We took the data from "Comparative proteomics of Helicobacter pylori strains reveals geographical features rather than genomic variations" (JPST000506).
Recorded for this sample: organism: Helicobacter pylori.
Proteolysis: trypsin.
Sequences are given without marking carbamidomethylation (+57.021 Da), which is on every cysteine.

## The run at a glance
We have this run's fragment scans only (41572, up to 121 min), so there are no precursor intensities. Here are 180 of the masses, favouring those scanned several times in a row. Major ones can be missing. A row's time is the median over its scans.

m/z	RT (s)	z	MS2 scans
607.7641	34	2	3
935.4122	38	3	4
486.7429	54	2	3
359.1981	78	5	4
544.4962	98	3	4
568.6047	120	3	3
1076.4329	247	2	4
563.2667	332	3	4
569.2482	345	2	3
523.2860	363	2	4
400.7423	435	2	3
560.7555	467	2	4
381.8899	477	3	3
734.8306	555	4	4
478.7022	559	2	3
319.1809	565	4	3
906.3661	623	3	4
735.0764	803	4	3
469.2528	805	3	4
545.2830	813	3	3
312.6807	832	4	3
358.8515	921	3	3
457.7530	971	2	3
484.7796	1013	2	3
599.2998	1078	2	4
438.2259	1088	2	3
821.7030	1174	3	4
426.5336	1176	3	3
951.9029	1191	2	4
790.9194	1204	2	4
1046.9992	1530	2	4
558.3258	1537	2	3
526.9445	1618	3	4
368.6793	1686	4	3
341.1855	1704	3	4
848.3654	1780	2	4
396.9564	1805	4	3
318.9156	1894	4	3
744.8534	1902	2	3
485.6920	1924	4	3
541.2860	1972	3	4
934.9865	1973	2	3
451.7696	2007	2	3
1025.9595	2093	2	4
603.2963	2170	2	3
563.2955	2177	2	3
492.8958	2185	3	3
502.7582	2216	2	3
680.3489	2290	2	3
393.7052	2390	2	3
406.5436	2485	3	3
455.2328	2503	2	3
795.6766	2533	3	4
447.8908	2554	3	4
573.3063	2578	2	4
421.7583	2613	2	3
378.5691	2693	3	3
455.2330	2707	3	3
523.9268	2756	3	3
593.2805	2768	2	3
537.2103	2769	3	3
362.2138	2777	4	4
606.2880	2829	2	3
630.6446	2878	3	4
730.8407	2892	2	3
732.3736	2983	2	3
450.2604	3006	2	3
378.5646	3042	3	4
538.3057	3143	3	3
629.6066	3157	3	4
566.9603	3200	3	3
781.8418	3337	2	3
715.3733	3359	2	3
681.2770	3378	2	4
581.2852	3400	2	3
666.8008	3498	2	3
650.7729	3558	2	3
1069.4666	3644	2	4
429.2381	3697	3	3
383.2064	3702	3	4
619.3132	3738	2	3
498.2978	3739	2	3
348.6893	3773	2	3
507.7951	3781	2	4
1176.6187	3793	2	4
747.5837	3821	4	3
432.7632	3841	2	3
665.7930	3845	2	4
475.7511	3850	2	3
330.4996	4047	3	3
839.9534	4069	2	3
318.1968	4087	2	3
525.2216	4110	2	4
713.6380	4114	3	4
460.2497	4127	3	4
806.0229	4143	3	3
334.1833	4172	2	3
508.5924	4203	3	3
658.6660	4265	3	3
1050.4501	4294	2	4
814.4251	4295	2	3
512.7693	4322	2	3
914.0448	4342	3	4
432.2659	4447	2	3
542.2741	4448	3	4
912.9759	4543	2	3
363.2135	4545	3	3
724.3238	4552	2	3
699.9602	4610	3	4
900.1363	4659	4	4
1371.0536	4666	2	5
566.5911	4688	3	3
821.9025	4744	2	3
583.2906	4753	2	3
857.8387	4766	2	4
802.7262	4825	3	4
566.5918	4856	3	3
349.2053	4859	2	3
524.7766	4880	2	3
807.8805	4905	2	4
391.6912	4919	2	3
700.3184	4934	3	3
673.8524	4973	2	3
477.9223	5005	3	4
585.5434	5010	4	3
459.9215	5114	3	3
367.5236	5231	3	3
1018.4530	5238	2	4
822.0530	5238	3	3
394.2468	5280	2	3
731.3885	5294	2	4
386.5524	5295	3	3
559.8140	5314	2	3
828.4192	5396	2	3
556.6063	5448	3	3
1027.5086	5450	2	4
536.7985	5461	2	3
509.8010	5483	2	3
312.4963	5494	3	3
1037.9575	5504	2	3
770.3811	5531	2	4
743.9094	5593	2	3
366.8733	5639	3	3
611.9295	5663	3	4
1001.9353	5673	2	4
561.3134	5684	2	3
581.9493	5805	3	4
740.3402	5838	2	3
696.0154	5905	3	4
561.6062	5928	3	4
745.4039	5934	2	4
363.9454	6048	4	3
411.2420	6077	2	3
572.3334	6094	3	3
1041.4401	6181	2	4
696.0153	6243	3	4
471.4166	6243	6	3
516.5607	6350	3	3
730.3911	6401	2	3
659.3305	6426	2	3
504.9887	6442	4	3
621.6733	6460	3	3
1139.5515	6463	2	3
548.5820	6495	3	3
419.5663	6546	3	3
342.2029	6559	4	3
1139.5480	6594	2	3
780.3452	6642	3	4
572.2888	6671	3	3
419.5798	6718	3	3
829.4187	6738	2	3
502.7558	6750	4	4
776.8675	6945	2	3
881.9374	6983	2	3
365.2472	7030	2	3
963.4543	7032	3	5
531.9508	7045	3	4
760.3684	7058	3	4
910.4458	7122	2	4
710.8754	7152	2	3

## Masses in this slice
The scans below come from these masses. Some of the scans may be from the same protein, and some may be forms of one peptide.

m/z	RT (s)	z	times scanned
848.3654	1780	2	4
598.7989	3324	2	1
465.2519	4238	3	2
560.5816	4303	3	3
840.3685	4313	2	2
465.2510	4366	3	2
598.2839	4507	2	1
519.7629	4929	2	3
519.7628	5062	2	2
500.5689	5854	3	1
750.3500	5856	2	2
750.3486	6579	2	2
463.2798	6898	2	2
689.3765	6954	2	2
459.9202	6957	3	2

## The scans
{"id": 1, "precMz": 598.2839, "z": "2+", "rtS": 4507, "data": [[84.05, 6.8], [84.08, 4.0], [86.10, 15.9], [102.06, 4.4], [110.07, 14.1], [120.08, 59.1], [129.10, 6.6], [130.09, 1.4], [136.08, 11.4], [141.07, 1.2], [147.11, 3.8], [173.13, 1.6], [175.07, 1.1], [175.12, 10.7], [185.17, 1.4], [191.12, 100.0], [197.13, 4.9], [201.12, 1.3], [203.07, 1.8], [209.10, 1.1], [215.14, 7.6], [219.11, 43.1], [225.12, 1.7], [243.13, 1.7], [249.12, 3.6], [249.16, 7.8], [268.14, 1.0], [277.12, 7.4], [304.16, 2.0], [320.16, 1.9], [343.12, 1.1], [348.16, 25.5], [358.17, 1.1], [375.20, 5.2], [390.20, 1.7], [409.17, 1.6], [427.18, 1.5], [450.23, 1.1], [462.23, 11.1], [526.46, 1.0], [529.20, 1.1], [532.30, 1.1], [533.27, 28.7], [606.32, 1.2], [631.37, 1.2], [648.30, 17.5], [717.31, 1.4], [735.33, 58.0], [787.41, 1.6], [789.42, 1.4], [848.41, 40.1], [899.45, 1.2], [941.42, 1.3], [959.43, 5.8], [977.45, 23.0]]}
Interpretation: AFELSDASAER
Confidence in the match: 0.99
Source protein: Aconitate hydratase B (acnB, P56418)
Peak labels: Imm-E-H2O (84.05); Imm-L/I (86.10); Imm-E (102.06); Imm-F (120.08); int(LS-CO) (173.13); int(SD-CO) (175.07); y1 (175.12); a2 (191.12); int(LS) (201.12); int(SD) (203.07); int(EL-CO) (215.14); b2 (219.11); int(EL-H2O) (225.12); int(EL) (243.13); int(FE-CO) (249.12); int(FE) (277.12); y2 (304.16); a3 (320.16); b3 (348.16); y3-NH3 (358.17); y3 (375.20); int(FEL) (390.20); y4 (462.23); y5 (533.27); y6 (648.30); y7-H2O (717.31); y7 (735.33); y8 (848.41); y9-H2O (959.43); y9 (977.45)

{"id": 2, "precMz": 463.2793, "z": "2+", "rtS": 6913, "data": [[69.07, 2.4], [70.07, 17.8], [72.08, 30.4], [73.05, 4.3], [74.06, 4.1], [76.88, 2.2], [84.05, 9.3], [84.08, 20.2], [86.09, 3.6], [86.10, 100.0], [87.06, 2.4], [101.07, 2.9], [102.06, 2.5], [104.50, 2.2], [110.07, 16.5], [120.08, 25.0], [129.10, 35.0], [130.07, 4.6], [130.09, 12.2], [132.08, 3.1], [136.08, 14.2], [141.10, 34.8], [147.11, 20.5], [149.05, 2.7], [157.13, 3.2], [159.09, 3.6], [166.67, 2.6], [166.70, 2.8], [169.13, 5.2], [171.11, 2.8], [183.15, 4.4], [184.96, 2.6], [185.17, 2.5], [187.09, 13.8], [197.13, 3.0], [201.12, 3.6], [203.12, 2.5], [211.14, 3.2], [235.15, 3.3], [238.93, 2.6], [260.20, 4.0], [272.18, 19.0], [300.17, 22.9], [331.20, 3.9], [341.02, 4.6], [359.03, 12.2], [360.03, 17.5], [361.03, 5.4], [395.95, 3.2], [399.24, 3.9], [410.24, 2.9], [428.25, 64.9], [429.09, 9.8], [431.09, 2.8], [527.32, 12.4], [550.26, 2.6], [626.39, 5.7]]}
Interpretation: LWVVPPSK
Confidence in the match: 0.99
Source protein: Aconitate hydratase B (acnB, P56418)
Peak labels: Imm-P (70.07); Imm-V (72.08); Imm-K-NH3 (84.08); Imm-L/I (86.10); y1-H2O (129.10); y1-NH3 (130.09); y1 (147.11); Imm-W (159.09); int(VP-CO) (169.13); int(VP) (197.13); a2 (272.18); b2 (300.17); y3 (331.20); b3 (399.24); y4-H2O (410.24); y4 (428.25); y5 (527.32); y6 (626.39)

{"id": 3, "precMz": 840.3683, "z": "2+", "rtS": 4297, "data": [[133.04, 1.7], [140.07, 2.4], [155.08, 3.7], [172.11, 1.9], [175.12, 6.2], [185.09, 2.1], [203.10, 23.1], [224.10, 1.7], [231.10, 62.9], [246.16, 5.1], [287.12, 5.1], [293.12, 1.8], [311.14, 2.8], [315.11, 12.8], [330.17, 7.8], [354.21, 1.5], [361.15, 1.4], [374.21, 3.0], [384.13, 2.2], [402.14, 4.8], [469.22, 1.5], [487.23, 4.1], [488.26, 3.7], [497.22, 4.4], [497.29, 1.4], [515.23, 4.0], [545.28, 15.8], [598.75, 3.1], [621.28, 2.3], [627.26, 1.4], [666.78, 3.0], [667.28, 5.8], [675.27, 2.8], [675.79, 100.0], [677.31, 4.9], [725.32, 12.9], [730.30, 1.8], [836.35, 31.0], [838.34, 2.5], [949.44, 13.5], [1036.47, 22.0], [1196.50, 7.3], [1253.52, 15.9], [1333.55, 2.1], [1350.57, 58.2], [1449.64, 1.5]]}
Interpretation: TEVPGCSLCMGNQAR
Confidence in the match: 0.99
Source protein: Aconitate hydratase B (acnB, P56418)
Peak labels: Imm-C(cam) (133.04); int(PG) (155.08); y1 (175.12); a2 (203.10); b2 (231.10); y2 (246.16); int(PGC) (315.11); b3 (330.17); int(CSL) (361.15); y3 (374.21); int(PGCS) (402.14); y4 (488.26); int(PGCSL) (515.23); y5 (545.28); y10²⁺ (598.75); y11²⁺ (627.26); y12-H2O²⁺ (666.78); y12-NH3²⁺ (667.28); y12²⁺ (675.79); y13²⁺ (725.32); y7 (836.35); y8 (949.44); y9 (1036.47); y10 (1196.50); y11 (1253.52); y12-NH3 (1333.55); y12 (1350.57); y13 (1449.64)

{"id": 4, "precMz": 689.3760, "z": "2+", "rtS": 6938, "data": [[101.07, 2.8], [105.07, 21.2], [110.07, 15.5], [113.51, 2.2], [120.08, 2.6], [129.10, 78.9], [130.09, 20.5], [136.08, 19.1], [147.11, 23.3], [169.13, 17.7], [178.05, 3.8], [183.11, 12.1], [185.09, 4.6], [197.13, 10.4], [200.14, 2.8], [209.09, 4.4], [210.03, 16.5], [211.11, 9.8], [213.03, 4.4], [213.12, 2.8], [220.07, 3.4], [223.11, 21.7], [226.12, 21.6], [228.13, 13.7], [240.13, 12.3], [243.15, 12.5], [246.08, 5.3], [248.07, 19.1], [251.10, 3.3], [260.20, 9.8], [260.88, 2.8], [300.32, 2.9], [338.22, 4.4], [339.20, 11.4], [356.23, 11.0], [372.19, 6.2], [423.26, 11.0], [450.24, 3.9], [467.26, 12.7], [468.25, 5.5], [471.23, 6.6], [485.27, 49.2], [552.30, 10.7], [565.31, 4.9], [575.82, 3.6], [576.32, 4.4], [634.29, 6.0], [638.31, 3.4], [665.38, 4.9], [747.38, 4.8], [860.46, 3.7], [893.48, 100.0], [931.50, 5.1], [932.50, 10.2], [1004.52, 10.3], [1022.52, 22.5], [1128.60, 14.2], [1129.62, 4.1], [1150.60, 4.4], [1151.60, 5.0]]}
Interpretation: LNKEPMIEYLK
Confidence in the match: 0.99
Source protein: Aconitate hydratase B (acnB, P56418)
Peak labels: y1-H2O (129.10); y1-NH3 (130.09); Imm-Y (136.08); y1 (147.11); a2 (200.14); b2-NH3 (211.11); b2 (228.13); int(NK) (243.15); y2 (260.20); b3-H2O (338.22); b3-NH3 (339.20); b3 (356.23); int(NKE) (372.19); y3 (423.26); b4-H2O (467.26); b4-NH3 (468.25); int(EPMI) (471.23); b4 (485.27); y4 (552.30); y9²⁺ (575.82); y9²⁺ iso1 (576.32); int(PMIEY) (634.29); y5 (665.38); int(PMIEYL) (747.38); y7 (893.48); y8-H2O (1004.52); y8 (1022.52)

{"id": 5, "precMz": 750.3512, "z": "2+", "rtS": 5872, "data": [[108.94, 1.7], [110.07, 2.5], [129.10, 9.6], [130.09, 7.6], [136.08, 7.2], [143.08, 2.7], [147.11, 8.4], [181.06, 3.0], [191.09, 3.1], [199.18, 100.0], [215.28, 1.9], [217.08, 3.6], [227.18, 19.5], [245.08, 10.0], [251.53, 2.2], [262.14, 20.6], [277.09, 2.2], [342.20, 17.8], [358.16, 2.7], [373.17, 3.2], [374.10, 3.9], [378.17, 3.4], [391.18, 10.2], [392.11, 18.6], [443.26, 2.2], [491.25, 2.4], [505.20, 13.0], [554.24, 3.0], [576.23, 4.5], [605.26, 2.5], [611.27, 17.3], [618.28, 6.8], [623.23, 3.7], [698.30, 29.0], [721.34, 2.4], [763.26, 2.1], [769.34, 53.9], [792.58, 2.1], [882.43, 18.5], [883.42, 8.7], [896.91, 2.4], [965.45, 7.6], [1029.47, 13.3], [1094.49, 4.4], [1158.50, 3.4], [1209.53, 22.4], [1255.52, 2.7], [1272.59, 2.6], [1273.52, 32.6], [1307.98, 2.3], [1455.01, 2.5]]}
Interpretation: LIDEM(ox)IASGYEDK
Confidence in the match: 0.99
Source protein: Aconitate hydratase B (acnB, P56418)
Peak labels: y1-H2O (129.10); y1-NH3 (130.09); Imm-Y (136.08); y1 (147.11); a2 (199.18); int(DE-CO) (217.08); b2 (227.18); int(DE) (245.08); y2 (262.14); int(EM(ox)) (277.09); b3 (342.20); int(IDE) (358.16); y3-H2O (373.17); int(DEM(ox)-H2O) (374.10); y3 (391.18); int(DEM(ox)) (392.11); int(IDEM(ox)) (505.20); y4 (554.24); y5 (611.27); b5 (618.28); y6 (698.30); y7 (769.34); y8 (882.43); y9-CH4SO (965.45); y10 (1158.50); y11-CH4SO (1209.53); y11-H2O (1255.52); y11 (1273.52)

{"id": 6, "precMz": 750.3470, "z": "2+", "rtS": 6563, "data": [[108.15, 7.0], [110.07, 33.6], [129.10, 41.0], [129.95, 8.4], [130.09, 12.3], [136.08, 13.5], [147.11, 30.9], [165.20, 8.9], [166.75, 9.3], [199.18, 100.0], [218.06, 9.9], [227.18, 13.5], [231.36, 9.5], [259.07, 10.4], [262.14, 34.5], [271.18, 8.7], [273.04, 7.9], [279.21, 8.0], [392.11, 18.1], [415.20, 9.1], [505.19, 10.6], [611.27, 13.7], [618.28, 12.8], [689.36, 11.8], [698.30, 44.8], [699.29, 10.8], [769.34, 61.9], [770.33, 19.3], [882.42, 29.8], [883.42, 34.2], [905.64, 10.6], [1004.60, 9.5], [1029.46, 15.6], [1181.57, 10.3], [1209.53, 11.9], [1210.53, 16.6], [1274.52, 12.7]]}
Same precursor as scan 5, but 12 min later. Shared peaks include that scan's b2, b5, y1, y2, y5, y6, y7 and y8.
Interpretation: LIDEM(ox)IASGYEDK
Confidence in the match: 0.99
Source protein: Aconitate hydratase B (acnB, P56418)
Peak labels: y1-H2O (129.10); y1-NH3 (130.09); Imm-Y (136.08); y1 (147.11); a2 (199.18); b2 (227.18); y2 (262.14); int(DEM(ox)) (392.11); int(IDEM(ox)) (505.19); y5 (611.27); b5 (618.28); y6 (698.30); y7 (769.34); y8 (882.42); y9 (1029.46); y11-CH4SO (1209.53); y11-CH4SO iso1 (1210.53)

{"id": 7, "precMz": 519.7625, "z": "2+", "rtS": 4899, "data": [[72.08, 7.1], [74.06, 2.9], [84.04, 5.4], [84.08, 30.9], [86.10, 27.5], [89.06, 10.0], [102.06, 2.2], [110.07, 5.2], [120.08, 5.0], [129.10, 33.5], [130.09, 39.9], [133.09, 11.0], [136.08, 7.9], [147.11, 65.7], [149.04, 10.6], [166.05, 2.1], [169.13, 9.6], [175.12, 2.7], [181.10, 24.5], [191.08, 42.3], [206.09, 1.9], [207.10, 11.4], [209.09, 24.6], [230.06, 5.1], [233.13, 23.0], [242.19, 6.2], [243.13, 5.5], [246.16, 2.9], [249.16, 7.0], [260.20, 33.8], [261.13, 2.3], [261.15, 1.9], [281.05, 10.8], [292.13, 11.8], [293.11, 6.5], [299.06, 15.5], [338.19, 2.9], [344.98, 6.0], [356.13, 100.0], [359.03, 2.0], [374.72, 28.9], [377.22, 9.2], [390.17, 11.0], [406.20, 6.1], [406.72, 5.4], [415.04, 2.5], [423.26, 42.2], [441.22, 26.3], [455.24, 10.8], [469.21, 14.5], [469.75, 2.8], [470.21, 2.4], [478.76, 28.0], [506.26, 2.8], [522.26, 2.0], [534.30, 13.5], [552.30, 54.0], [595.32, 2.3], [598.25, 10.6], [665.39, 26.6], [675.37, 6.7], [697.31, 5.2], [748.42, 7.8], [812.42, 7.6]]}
Compared with scan 4, the neutral mass is about 339.23 Da lighter. Shared peaks include that scan's y1, y2, y3, y4 and y5.
Interpretation: EPM(ox)IEYLK
Confidence in the match: 0.99
Source protein: Aconitate hydratase B (acnB, P56418)
Peak labels: Imm-E-H2O (84.04); Imm-K-NH3 (84.08); Imm-L/I (86.10); a1 (102.06); y1-H2O (129.10); y1-NH3 (130.09); Imm-Y (136.08); y1 (147.11); b2-H2O (209.09); int(M(ox)I-CO) (233.13); y2-H2O (242.19); int(IE) (243.13); y2 (260.20); int(M(ox)I) (261.13); int(EY) (293.11); b3-H2O (356.13); y6-CH4SO²⁺ (374.72); int(M(ox)IE) (390.17); int(IEY) (406.20); y6²⁺ (406.72); y3 (423.26); y7²⁺ (455.24); b4-H2O (469.21); y4-H2O (534.30); y4 (552.30); b5-H2O (598.25); y5 (665.39); y6-CH4SO (748.42); y6 (812.42)

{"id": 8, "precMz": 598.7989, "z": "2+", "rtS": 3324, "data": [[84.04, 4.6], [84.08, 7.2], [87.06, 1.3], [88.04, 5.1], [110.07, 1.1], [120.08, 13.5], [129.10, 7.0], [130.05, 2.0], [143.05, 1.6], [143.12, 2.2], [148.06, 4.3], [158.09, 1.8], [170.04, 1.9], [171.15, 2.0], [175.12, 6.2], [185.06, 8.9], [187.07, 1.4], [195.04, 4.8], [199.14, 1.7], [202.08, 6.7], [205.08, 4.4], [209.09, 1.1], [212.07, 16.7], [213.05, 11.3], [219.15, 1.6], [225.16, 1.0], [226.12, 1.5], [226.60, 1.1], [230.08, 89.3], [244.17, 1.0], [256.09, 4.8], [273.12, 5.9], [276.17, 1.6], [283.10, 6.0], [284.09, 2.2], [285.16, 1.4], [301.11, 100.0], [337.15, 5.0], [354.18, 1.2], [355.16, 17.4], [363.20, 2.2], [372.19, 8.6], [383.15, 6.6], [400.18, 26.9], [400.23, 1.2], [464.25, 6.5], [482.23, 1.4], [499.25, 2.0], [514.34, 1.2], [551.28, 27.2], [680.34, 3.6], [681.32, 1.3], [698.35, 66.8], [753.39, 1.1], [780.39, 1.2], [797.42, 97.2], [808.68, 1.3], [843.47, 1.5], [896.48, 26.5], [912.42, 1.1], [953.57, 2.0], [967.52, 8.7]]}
Interpretation: DNAVVFSTSTR
Confidence in the match: 0.99
Source protein: Aconitate hydratase B (acnB, P56418)
Peak labels: Imm-N (87.06); a1 (88.04); Imm-F (120.08); y1-NH3 (158.09); int(VV-CO) (171.15); y1 (175.12); int(VV) (199.14); a2 (202.08); b2-H2O (212.07); b2-NH3 (213.05); b2 (230.08); a3 (273.12); y2 (276.17); b3-H2O (283.10); b3-NH3 (284.09); int(NAV) (285.16); b3 (301.11); y3 (363.20); a4 (372.19); b4-NH3 (383.15); b4 (400.18); y4 (464.25); b5-NH3 (482.23); b5 (499.25); y5 (551.28); y6-H2O (680.34); y6-NH3 (681.32); y6 (698.35); y7-NH3 (780.39); y7 (797.42); y8 (896.48); y9 (967.52)

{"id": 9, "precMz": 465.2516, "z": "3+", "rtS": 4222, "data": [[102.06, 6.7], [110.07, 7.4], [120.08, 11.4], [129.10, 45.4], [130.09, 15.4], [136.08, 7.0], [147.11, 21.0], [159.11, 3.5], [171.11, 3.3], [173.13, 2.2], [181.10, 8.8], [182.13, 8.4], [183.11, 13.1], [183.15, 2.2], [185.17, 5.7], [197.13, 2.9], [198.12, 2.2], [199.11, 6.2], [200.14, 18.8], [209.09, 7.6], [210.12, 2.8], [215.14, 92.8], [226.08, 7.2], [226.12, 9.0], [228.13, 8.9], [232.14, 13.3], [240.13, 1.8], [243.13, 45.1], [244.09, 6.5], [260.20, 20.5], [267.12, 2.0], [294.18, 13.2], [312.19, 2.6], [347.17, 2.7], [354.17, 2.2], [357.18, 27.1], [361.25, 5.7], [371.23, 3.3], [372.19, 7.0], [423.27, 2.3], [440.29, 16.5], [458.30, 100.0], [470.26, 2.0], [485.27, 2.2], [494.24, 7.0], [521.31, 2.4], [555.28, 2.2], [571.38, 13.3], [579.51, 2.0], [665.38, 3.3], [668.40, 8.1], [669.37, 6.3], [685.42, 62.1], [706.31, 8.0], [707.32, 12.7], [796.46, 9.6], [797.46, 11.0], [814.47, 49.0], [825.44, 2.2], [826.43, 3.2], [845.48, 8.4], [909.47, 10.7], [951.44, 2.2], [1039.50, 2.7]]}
Against scan 4, the neutral mass is about 16.00 Da heavier. Shared peaks include scan 4's b2, b4, y1, y2, y3 and y5. Shifted by that mass: scan 4's y7 to 909.47.
Interpretation: LNKEPM(ox)IEYLK
Confidence in the match: 0.90
Source protein: Aconitate hydratase B (acnB, P56418)
Peak labels: Imm-E (102.06); y1-H2O (129.10); y1-NH3 (130.09); Imm-Y (136.08); y1 (147.11); a2 (200.14); b2-H2O (210.12); b2 (228.13); y2 (260.20); y3 (423.27); b4 (485.27); y5 (665.38); y7-CH4SO (845.48); y7 (909.47)
Further peaks fit a co-eluting peptide: IENIPTIK/2 at m/z 464.28, with b2 (243.13); b3 (357.18); y3 (361.25); y4 (458.30); b4 (470.26); y5 (571.38); y6 (685.42); y7 (814.47)

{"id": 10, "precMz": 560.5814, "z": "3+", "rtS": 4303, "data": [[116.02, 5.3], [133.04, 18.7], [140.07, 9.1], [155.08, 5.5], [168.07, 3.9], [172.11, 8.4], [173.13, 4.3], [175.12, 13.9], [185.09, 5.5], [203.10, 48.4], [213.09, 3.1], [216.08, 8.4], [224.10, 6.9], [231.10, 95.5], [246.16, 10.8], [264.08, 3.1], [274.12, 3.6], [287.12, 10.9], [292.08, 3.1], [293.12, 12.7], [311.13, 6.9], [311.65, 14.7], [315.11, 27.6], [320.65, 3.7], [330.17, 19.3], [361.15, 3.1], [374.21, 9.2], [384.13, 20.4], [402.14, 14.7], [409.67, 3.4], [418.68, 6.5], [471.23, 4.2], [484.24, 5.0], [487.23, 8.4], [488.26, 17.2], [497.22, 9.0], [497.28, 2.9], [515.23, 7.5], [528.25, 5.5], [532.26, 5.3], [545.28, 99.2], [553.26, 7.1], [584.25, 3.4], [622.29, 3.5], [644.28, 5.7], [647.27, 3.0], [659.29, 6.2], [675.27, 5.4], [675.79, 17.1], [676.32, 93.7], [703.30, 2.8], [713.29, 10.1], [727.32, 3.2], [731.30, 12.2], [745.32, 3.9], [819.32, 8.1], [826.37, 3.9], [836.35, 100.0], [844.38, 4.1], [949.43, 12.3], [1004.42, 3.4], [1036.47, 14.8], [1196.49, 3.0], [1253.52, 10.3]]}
The same neutral mass as scan 3, in a different charge state and at about the same time. The peaks in common include that scan's y4, y5, y7, y8, y9, y10, y11 and y12²⁺.
Interpretation: TEVPGCSLCMGNQAR
Confidence in the match: 0.99
Source protein: Aconitate hydratase B (acnB, P56418)
Peak labels: Imm-C(cam) (133.04); int(PG) (155.08); y1 (175.12); a2 (203.10); b2-H2O (213.09); b2 (231.10); y2 (246.16); int(CM-CO) (264.08); int(LC) (274.12); int(CM) (292.08); int(PGC) (315.11); b3 (330.17); int(CSL) (361.15); y3 (374.21); int(PGCS) (402.14); y7²⁺ (418.68); y4-NH3 (471.23); b5 (484.24); y4 (488.26); int(PGCSL) (515.23); y5-NH3 (528.25); y5 (545.28); b6 (644.28); y6-NH3 (659.29); y12²⁺ (675.79); y6 (676.32); a7 (703.30); b7-H2O (713.29); b7 (731.30); y7-NH3 (819.32); b8-H2O (826.37); y7 (836.35); b8 (844.38); y8 (949.43); b9 (1004.42); y9 (1036.47); y10 (1196.49); y11 (1253.52)

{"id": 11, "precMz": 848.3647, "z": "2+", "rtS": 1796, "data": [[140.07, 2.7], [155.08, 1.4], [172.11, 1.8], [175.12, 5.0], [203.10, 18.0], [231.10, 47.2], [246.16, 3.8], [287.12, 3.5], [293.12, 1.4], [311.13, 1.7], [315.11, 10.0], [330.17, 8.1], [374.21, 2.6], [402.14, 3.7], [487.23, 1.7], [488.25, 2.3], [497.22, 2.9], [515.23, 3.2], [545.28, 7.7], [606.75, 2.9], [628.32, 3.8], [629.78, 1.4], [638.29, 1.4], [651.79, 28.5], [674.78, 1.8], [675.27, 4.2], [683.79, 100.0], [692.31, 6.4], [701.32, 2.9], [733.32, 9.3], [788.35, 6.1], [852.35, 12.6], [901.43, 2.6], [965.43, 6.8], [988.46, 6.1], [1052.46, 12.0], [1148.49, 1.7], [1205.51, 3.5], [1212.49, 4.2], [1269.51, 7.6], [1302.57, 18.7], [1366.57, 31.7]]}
Relative to scan 10, the neutral mass is about 15.99 Da heavier. Shared peaks include that scan's b2, b3, y1, y2, y3 and y5. Moved by the same mass: scan 10's y6 to 692.31, y7 to 852.35, y8 to 965.43, y9 to 1052.46, y10 to 1212.49.
Interpretation: TEVPGCSLCM(ox)GNQAR
Confidence in the match: 0.99
Source protein: Aconitate hydratase B (acnB, P56418)
Peak labels: int(PG) (155.08); y1 (175.12); a2 (203.10); b2 (231.10); y2 (246.16); int(PGC) (315.11); b3 (330.17); y3 (374.21); int(PGCS) (402.14); int(PGCSL) (515.23); y5 (545.28); y10²⁺ (606.75); y6-CH4SO (628.32); y12-CH4SO²⁺ (651.79); y12-H2O²⁺ (674.78); y12-NH3²⁺ (675.27); y12²⁺ (683.79); y6 (692.31); y13-CH4SO²⁺ (701.32); y13²⁺ (733.32); y7-CH4SO (788.35); y7 (852.35); y8-CH4SO (901.43); y8 (965.43); y9-CH4SO (988.46); y9 (1052.46); y10-CH4SO (1148.49); y11-CH4SO (1205.51); y10 (1212.49); y11 (1269.51); y12-CH4SO (1302.57); y12 (1366.57)

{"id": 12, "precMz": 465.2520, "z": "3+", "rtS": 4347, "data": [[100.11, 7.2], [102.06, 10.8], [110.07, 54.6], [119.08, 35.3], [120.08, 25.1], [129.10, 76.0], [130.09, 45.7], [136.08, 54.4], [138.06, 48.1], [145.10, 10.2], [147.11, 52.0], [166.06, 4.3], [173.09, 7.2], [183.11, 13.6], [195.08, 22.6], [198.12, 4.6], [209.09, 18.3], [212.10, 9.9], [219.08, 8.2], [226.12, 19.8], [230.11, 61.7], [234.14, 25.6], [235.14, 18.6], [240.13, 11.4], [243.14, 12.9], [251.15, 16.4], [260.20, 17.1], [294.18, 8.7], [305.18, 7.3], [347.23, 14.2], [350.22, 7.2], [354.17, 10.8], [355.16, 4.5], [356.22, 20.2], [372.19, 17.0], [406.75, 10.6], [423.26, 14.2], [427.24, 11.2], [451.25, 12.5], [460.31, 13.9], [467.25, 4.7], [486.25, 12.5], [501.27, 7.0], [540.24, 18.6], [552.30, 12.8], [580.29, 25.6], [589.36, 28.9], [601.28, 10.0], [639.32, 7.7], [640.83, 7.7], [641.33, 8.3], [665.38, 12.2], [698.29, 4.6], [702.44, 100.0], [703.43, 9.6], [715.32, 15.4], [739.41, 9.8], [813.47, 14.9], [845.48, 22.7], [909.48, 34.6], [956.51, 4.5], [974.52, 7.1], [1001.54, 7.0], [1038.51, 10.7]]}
Same precursor as scan 9, but 2 min later. Recurring here: scan 9's y1, y2, y3, y5 and y7.
Interpretation: LNKEPM(ox)IEYLK
Confidence in the match: 0.99
Source protein: Aconitate hydratase B (acnB, P56418)
Peak labels: Imm-E (102.06); y1-H2O (129.10); y1-NH3 (130.09); Imm-Y (136.08); y1 (147.11); b4²⁺ (243.14); y2 (260.20); int(NKE-H2O) (354.17); int(NKE) (372.19); y3 (423.26); b8²⁺ (486.25); y4 (552.30); y10²⁺ (640.83); y10²⁺ iso1 (641.33); y5 (665.38); y7 (909.48); y8-CH4SO (974.52); y8 (1038.51)

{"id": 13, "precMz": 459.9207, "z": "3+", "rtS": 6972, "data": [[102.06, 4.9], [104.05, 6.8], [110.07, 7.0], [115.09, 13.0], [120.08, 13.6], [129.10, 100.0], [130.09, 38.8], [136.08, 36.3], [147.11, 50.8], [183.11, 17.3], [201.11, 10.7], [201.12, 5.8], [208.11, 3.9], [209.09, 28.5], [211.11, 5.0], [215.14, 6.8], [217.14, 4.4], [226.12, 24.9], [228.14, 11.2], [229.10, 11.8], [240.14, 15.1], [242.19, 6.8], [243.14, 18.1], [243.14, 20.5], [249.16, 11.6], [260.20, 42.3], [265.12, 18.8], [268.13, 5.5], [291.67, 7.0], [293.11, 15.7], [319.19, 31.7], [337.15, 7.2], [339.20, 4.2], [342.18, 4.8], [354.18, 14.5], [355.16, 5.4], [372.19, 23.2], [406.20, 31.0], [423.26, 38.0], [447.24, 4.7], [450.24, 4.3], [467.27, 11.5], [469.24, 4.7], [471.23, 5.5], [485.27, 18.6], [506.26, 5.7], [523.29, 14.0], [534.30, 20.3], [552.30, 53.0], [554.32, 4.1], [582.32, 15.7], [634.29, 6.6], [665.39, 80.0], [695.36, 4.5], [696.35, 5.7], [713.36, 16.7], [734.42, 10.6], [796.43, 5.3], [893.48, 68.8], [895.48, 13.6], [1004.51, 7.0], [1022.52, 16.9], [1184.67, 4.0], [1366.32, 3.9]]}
The same neutral mass as scan 4, at another charge. Recurring here: that scan's b4, y1, y2, y3, y4, y5, y7 and y8.
Interpretation: LNKEPMIEYLK
Confidence in the match: 0.99
Source protein: Aconitate hydratase B (acnB, P56418)
Peak labels: Imm-E (102.06); Imm-M (104.05); y1-H2O (129.10); y1-NH3 (130.09); Imm-Y (136.08); y1 (147.11); int(PM-CO) (201.11); b2-NH3 (211.11); int(IE-CO) (215.14); b2 (228.14); int(PM) (229.10); y2-H2O (242.19); int(IE) (243.14); int(NK) (243.14); y2 (260.20); int(EY-CO) (265.12); b5²⁺ (291.67); int(EY) (293.11); b3-NH3 (339.20); int(PMI) (342.18); int(NKE-H2O) (354.18); int(NKE) (372.19); int(IEY) (406.20); y3 (423.26); y7²⁺ (447.24); b4-H2O (467.27); int(NKEP) (469.24); int(EPMI) (471.23); b4 (485.27); y4-H2O (534.30); y4 (552.30); b5 (582.32); int(PMIEY) (634.29); y5 (665.39); b6-H2O (695.36); b6-NH3 (696.35); b6 (713.36); y6 (796.43); y7 (893.48); y8-H2O (1004.51); y8 (1022.52)

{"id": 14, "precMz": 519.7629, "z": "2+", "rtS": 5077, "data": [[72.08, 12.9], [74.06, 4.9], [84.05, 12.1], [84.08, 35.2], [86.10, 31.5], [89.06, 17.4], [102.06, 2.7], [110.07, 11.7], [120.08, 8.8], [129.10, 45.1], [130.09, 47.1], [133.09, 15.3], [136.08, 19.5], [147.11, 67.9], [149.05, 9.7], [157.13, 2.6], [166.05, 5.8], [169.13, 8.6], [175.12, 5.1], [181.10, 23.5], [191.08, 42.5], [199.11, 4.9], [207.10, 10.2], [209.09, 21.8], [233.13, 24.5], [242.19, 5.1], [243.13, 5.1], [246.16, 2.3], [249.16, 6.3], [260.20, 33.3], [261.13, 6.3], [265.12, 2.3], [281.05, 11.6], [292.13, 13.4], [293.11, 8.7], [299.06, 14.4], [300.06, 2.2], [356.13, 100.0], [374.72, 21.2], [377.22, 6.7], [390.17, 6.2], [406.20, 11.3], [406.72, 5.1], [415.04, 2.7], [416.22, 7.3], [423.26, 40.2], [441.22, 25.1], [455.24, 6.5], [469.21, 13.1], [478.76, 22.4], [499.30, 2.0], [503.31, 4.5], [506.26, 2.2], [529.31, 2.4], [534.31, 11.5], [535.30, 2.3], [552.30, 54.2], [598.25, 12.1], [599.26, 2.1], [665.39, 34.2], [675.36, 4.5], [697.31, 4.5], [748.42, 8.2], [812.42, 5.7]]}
The same precursor as scan 7, but 3 min later. Recurring here: that scan's y1, y2, y3, y4, y5, y6, y6²⁺ and y7²⁺.
Interpretation: EPM(ox)IEYLK
Confidence in the match: 0.99
Source protein: Aconitate hydratase B (acnB, P56418)
Peak labels: Imm-E-H2O (84.05); Imm-K-NH3 (84.08); Imm-L/I (86.10); a1 (102.06); y1-H2O (129.10); y1-NH3 (130.09); Imm-Y (136.08); y1 (147.11); a2 (199.11); b2-H2O (209.09); int(M(ox)I-CO) (233.13); y2-H2O (242.19); int(IE) (243.13); y2 (260.20); int(M(ox)I) (261.13); int(EY-CO) (265.12); int(EY) (293.11); b3-H2O (356.13); y6-CH4SO²⁺ (374.72); int(M(ox)IE) (390.17); int(IEY) (406.20); y6²⁺ (406.72); y3 (423.26); y7²⁺ (455.24); b4-H2O (469.21); y4 (552.30); y5 (665.39); y6-CH4SO (748.42); y6 (812.42)

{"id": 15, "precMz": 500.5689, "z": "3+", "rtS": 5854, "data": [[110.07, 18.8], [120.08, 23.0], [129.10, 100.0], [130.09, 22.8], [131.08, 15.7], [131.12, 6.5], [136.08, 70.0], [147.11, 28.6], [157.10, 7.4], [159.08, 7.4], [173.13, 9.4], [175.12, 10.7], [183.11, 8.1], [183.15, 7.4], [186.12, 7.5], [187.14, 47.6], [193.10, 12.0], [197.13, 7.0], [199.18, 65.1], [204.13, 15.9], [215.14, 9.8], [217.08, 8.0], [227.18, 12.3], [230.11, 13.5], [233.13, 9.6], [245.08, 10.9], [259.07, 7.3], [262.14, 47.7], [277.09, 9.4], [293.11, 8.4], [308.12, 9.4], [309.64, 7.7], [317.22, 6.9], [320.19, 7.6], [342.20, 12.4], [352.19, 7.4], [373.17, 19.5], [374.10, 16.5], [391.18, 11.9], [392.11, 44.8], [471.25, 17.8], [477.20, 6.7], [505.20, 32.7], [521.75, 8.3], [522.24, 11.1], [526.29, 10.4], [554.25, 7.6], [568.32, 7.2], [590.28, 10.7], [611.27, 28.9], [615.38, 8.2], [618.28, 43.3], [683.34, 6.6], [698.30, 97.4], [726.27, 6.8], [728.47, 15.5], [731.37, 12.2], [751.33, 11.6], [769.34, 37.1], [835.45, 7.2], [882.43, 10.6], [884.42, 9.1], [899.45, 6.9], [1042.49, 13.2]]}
Same neutral mass as scan 5, in a different charge state and at about the same time. Recurring here: that scan's b5, y1, y2, y3, y4, y5, y6 and y7.
Interpretation: LIDEM(ox)IASGYEDK
Confidence in the match: 0.99
Source protein: Aconitate hydratase B (acnB, P56418)
Peak labels: y1-H2O (129.10); y1-NH3 (130.09); int(AS-CO) (131.08); Imm-Y (136.08); y1 (147.11); int(AS) (159.08); a2 (199.18); int(DE-CO) (217.08); b2 (227.18); int(DE) (245.08); int(EM(ox)-H2O) (259.07); y2 (262.14); int(EM(ox)) (277.09); int(YE) (293.11); int(SGY) (308.12); b3 (342.20); y3-H2O (373.17); int(DEM(ox)-H2O) (374.10); y3 (391.18); int(DEM(ox)) (392.11); b4 (471.25); int(IDEM(ox)) (505.20); y4 (554.25); a5 (590.28); y5 (611.27); b5 (618.28); y6 (698.30); b6 (731.37); y7-H2O (751.33); y7 (769.34)

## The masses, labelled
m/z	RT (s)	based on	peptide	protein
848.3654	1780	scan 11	TEVPGCSLCM(ox)GNQAR	acnB
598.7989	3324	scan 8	DNAVVFSTSTR	acnB
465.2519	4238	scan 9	LNKEPM(ox)IEYLK	acnB
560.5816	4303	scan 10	TEVPGCSLCMGNQAR	acnB
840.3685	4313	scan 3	TEVPGCSLCMGNQAR	acnB
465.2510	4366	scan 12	LNKEPM(ox)IEYLK	acnB
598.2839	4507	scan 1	AFELSDASAER	acnB
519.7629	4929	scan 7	EPM(ox)IEYLK	acnB
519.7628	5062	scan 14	EPM(ox)IEYLK	acnB
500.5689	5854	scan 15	LIDEM(ox)IASGYEDK	acnB
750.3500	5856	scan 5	LIDEM(ox)IASGYEDK	acnB
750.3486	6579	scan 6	LIDEM(ox)IASGYEDK	acnB
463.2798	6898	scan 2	LWVVPPSK	acnB
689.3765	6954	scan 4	LNKEPMIEYLK	acnB
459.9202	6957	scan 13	LNKEPMIEYLK	acnB

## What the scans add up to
- Scans 1, 2, 3, 4, 5, 6, 7, 8, 9, 10, 11, 12, 13, 14 and 15: 7 peptides of Aconitate hydratase B (acnB, P56418). These scans cover residues 583-593, 602-612, 617-629, 732-739, 761-775 and 778-788 of its 852 residues.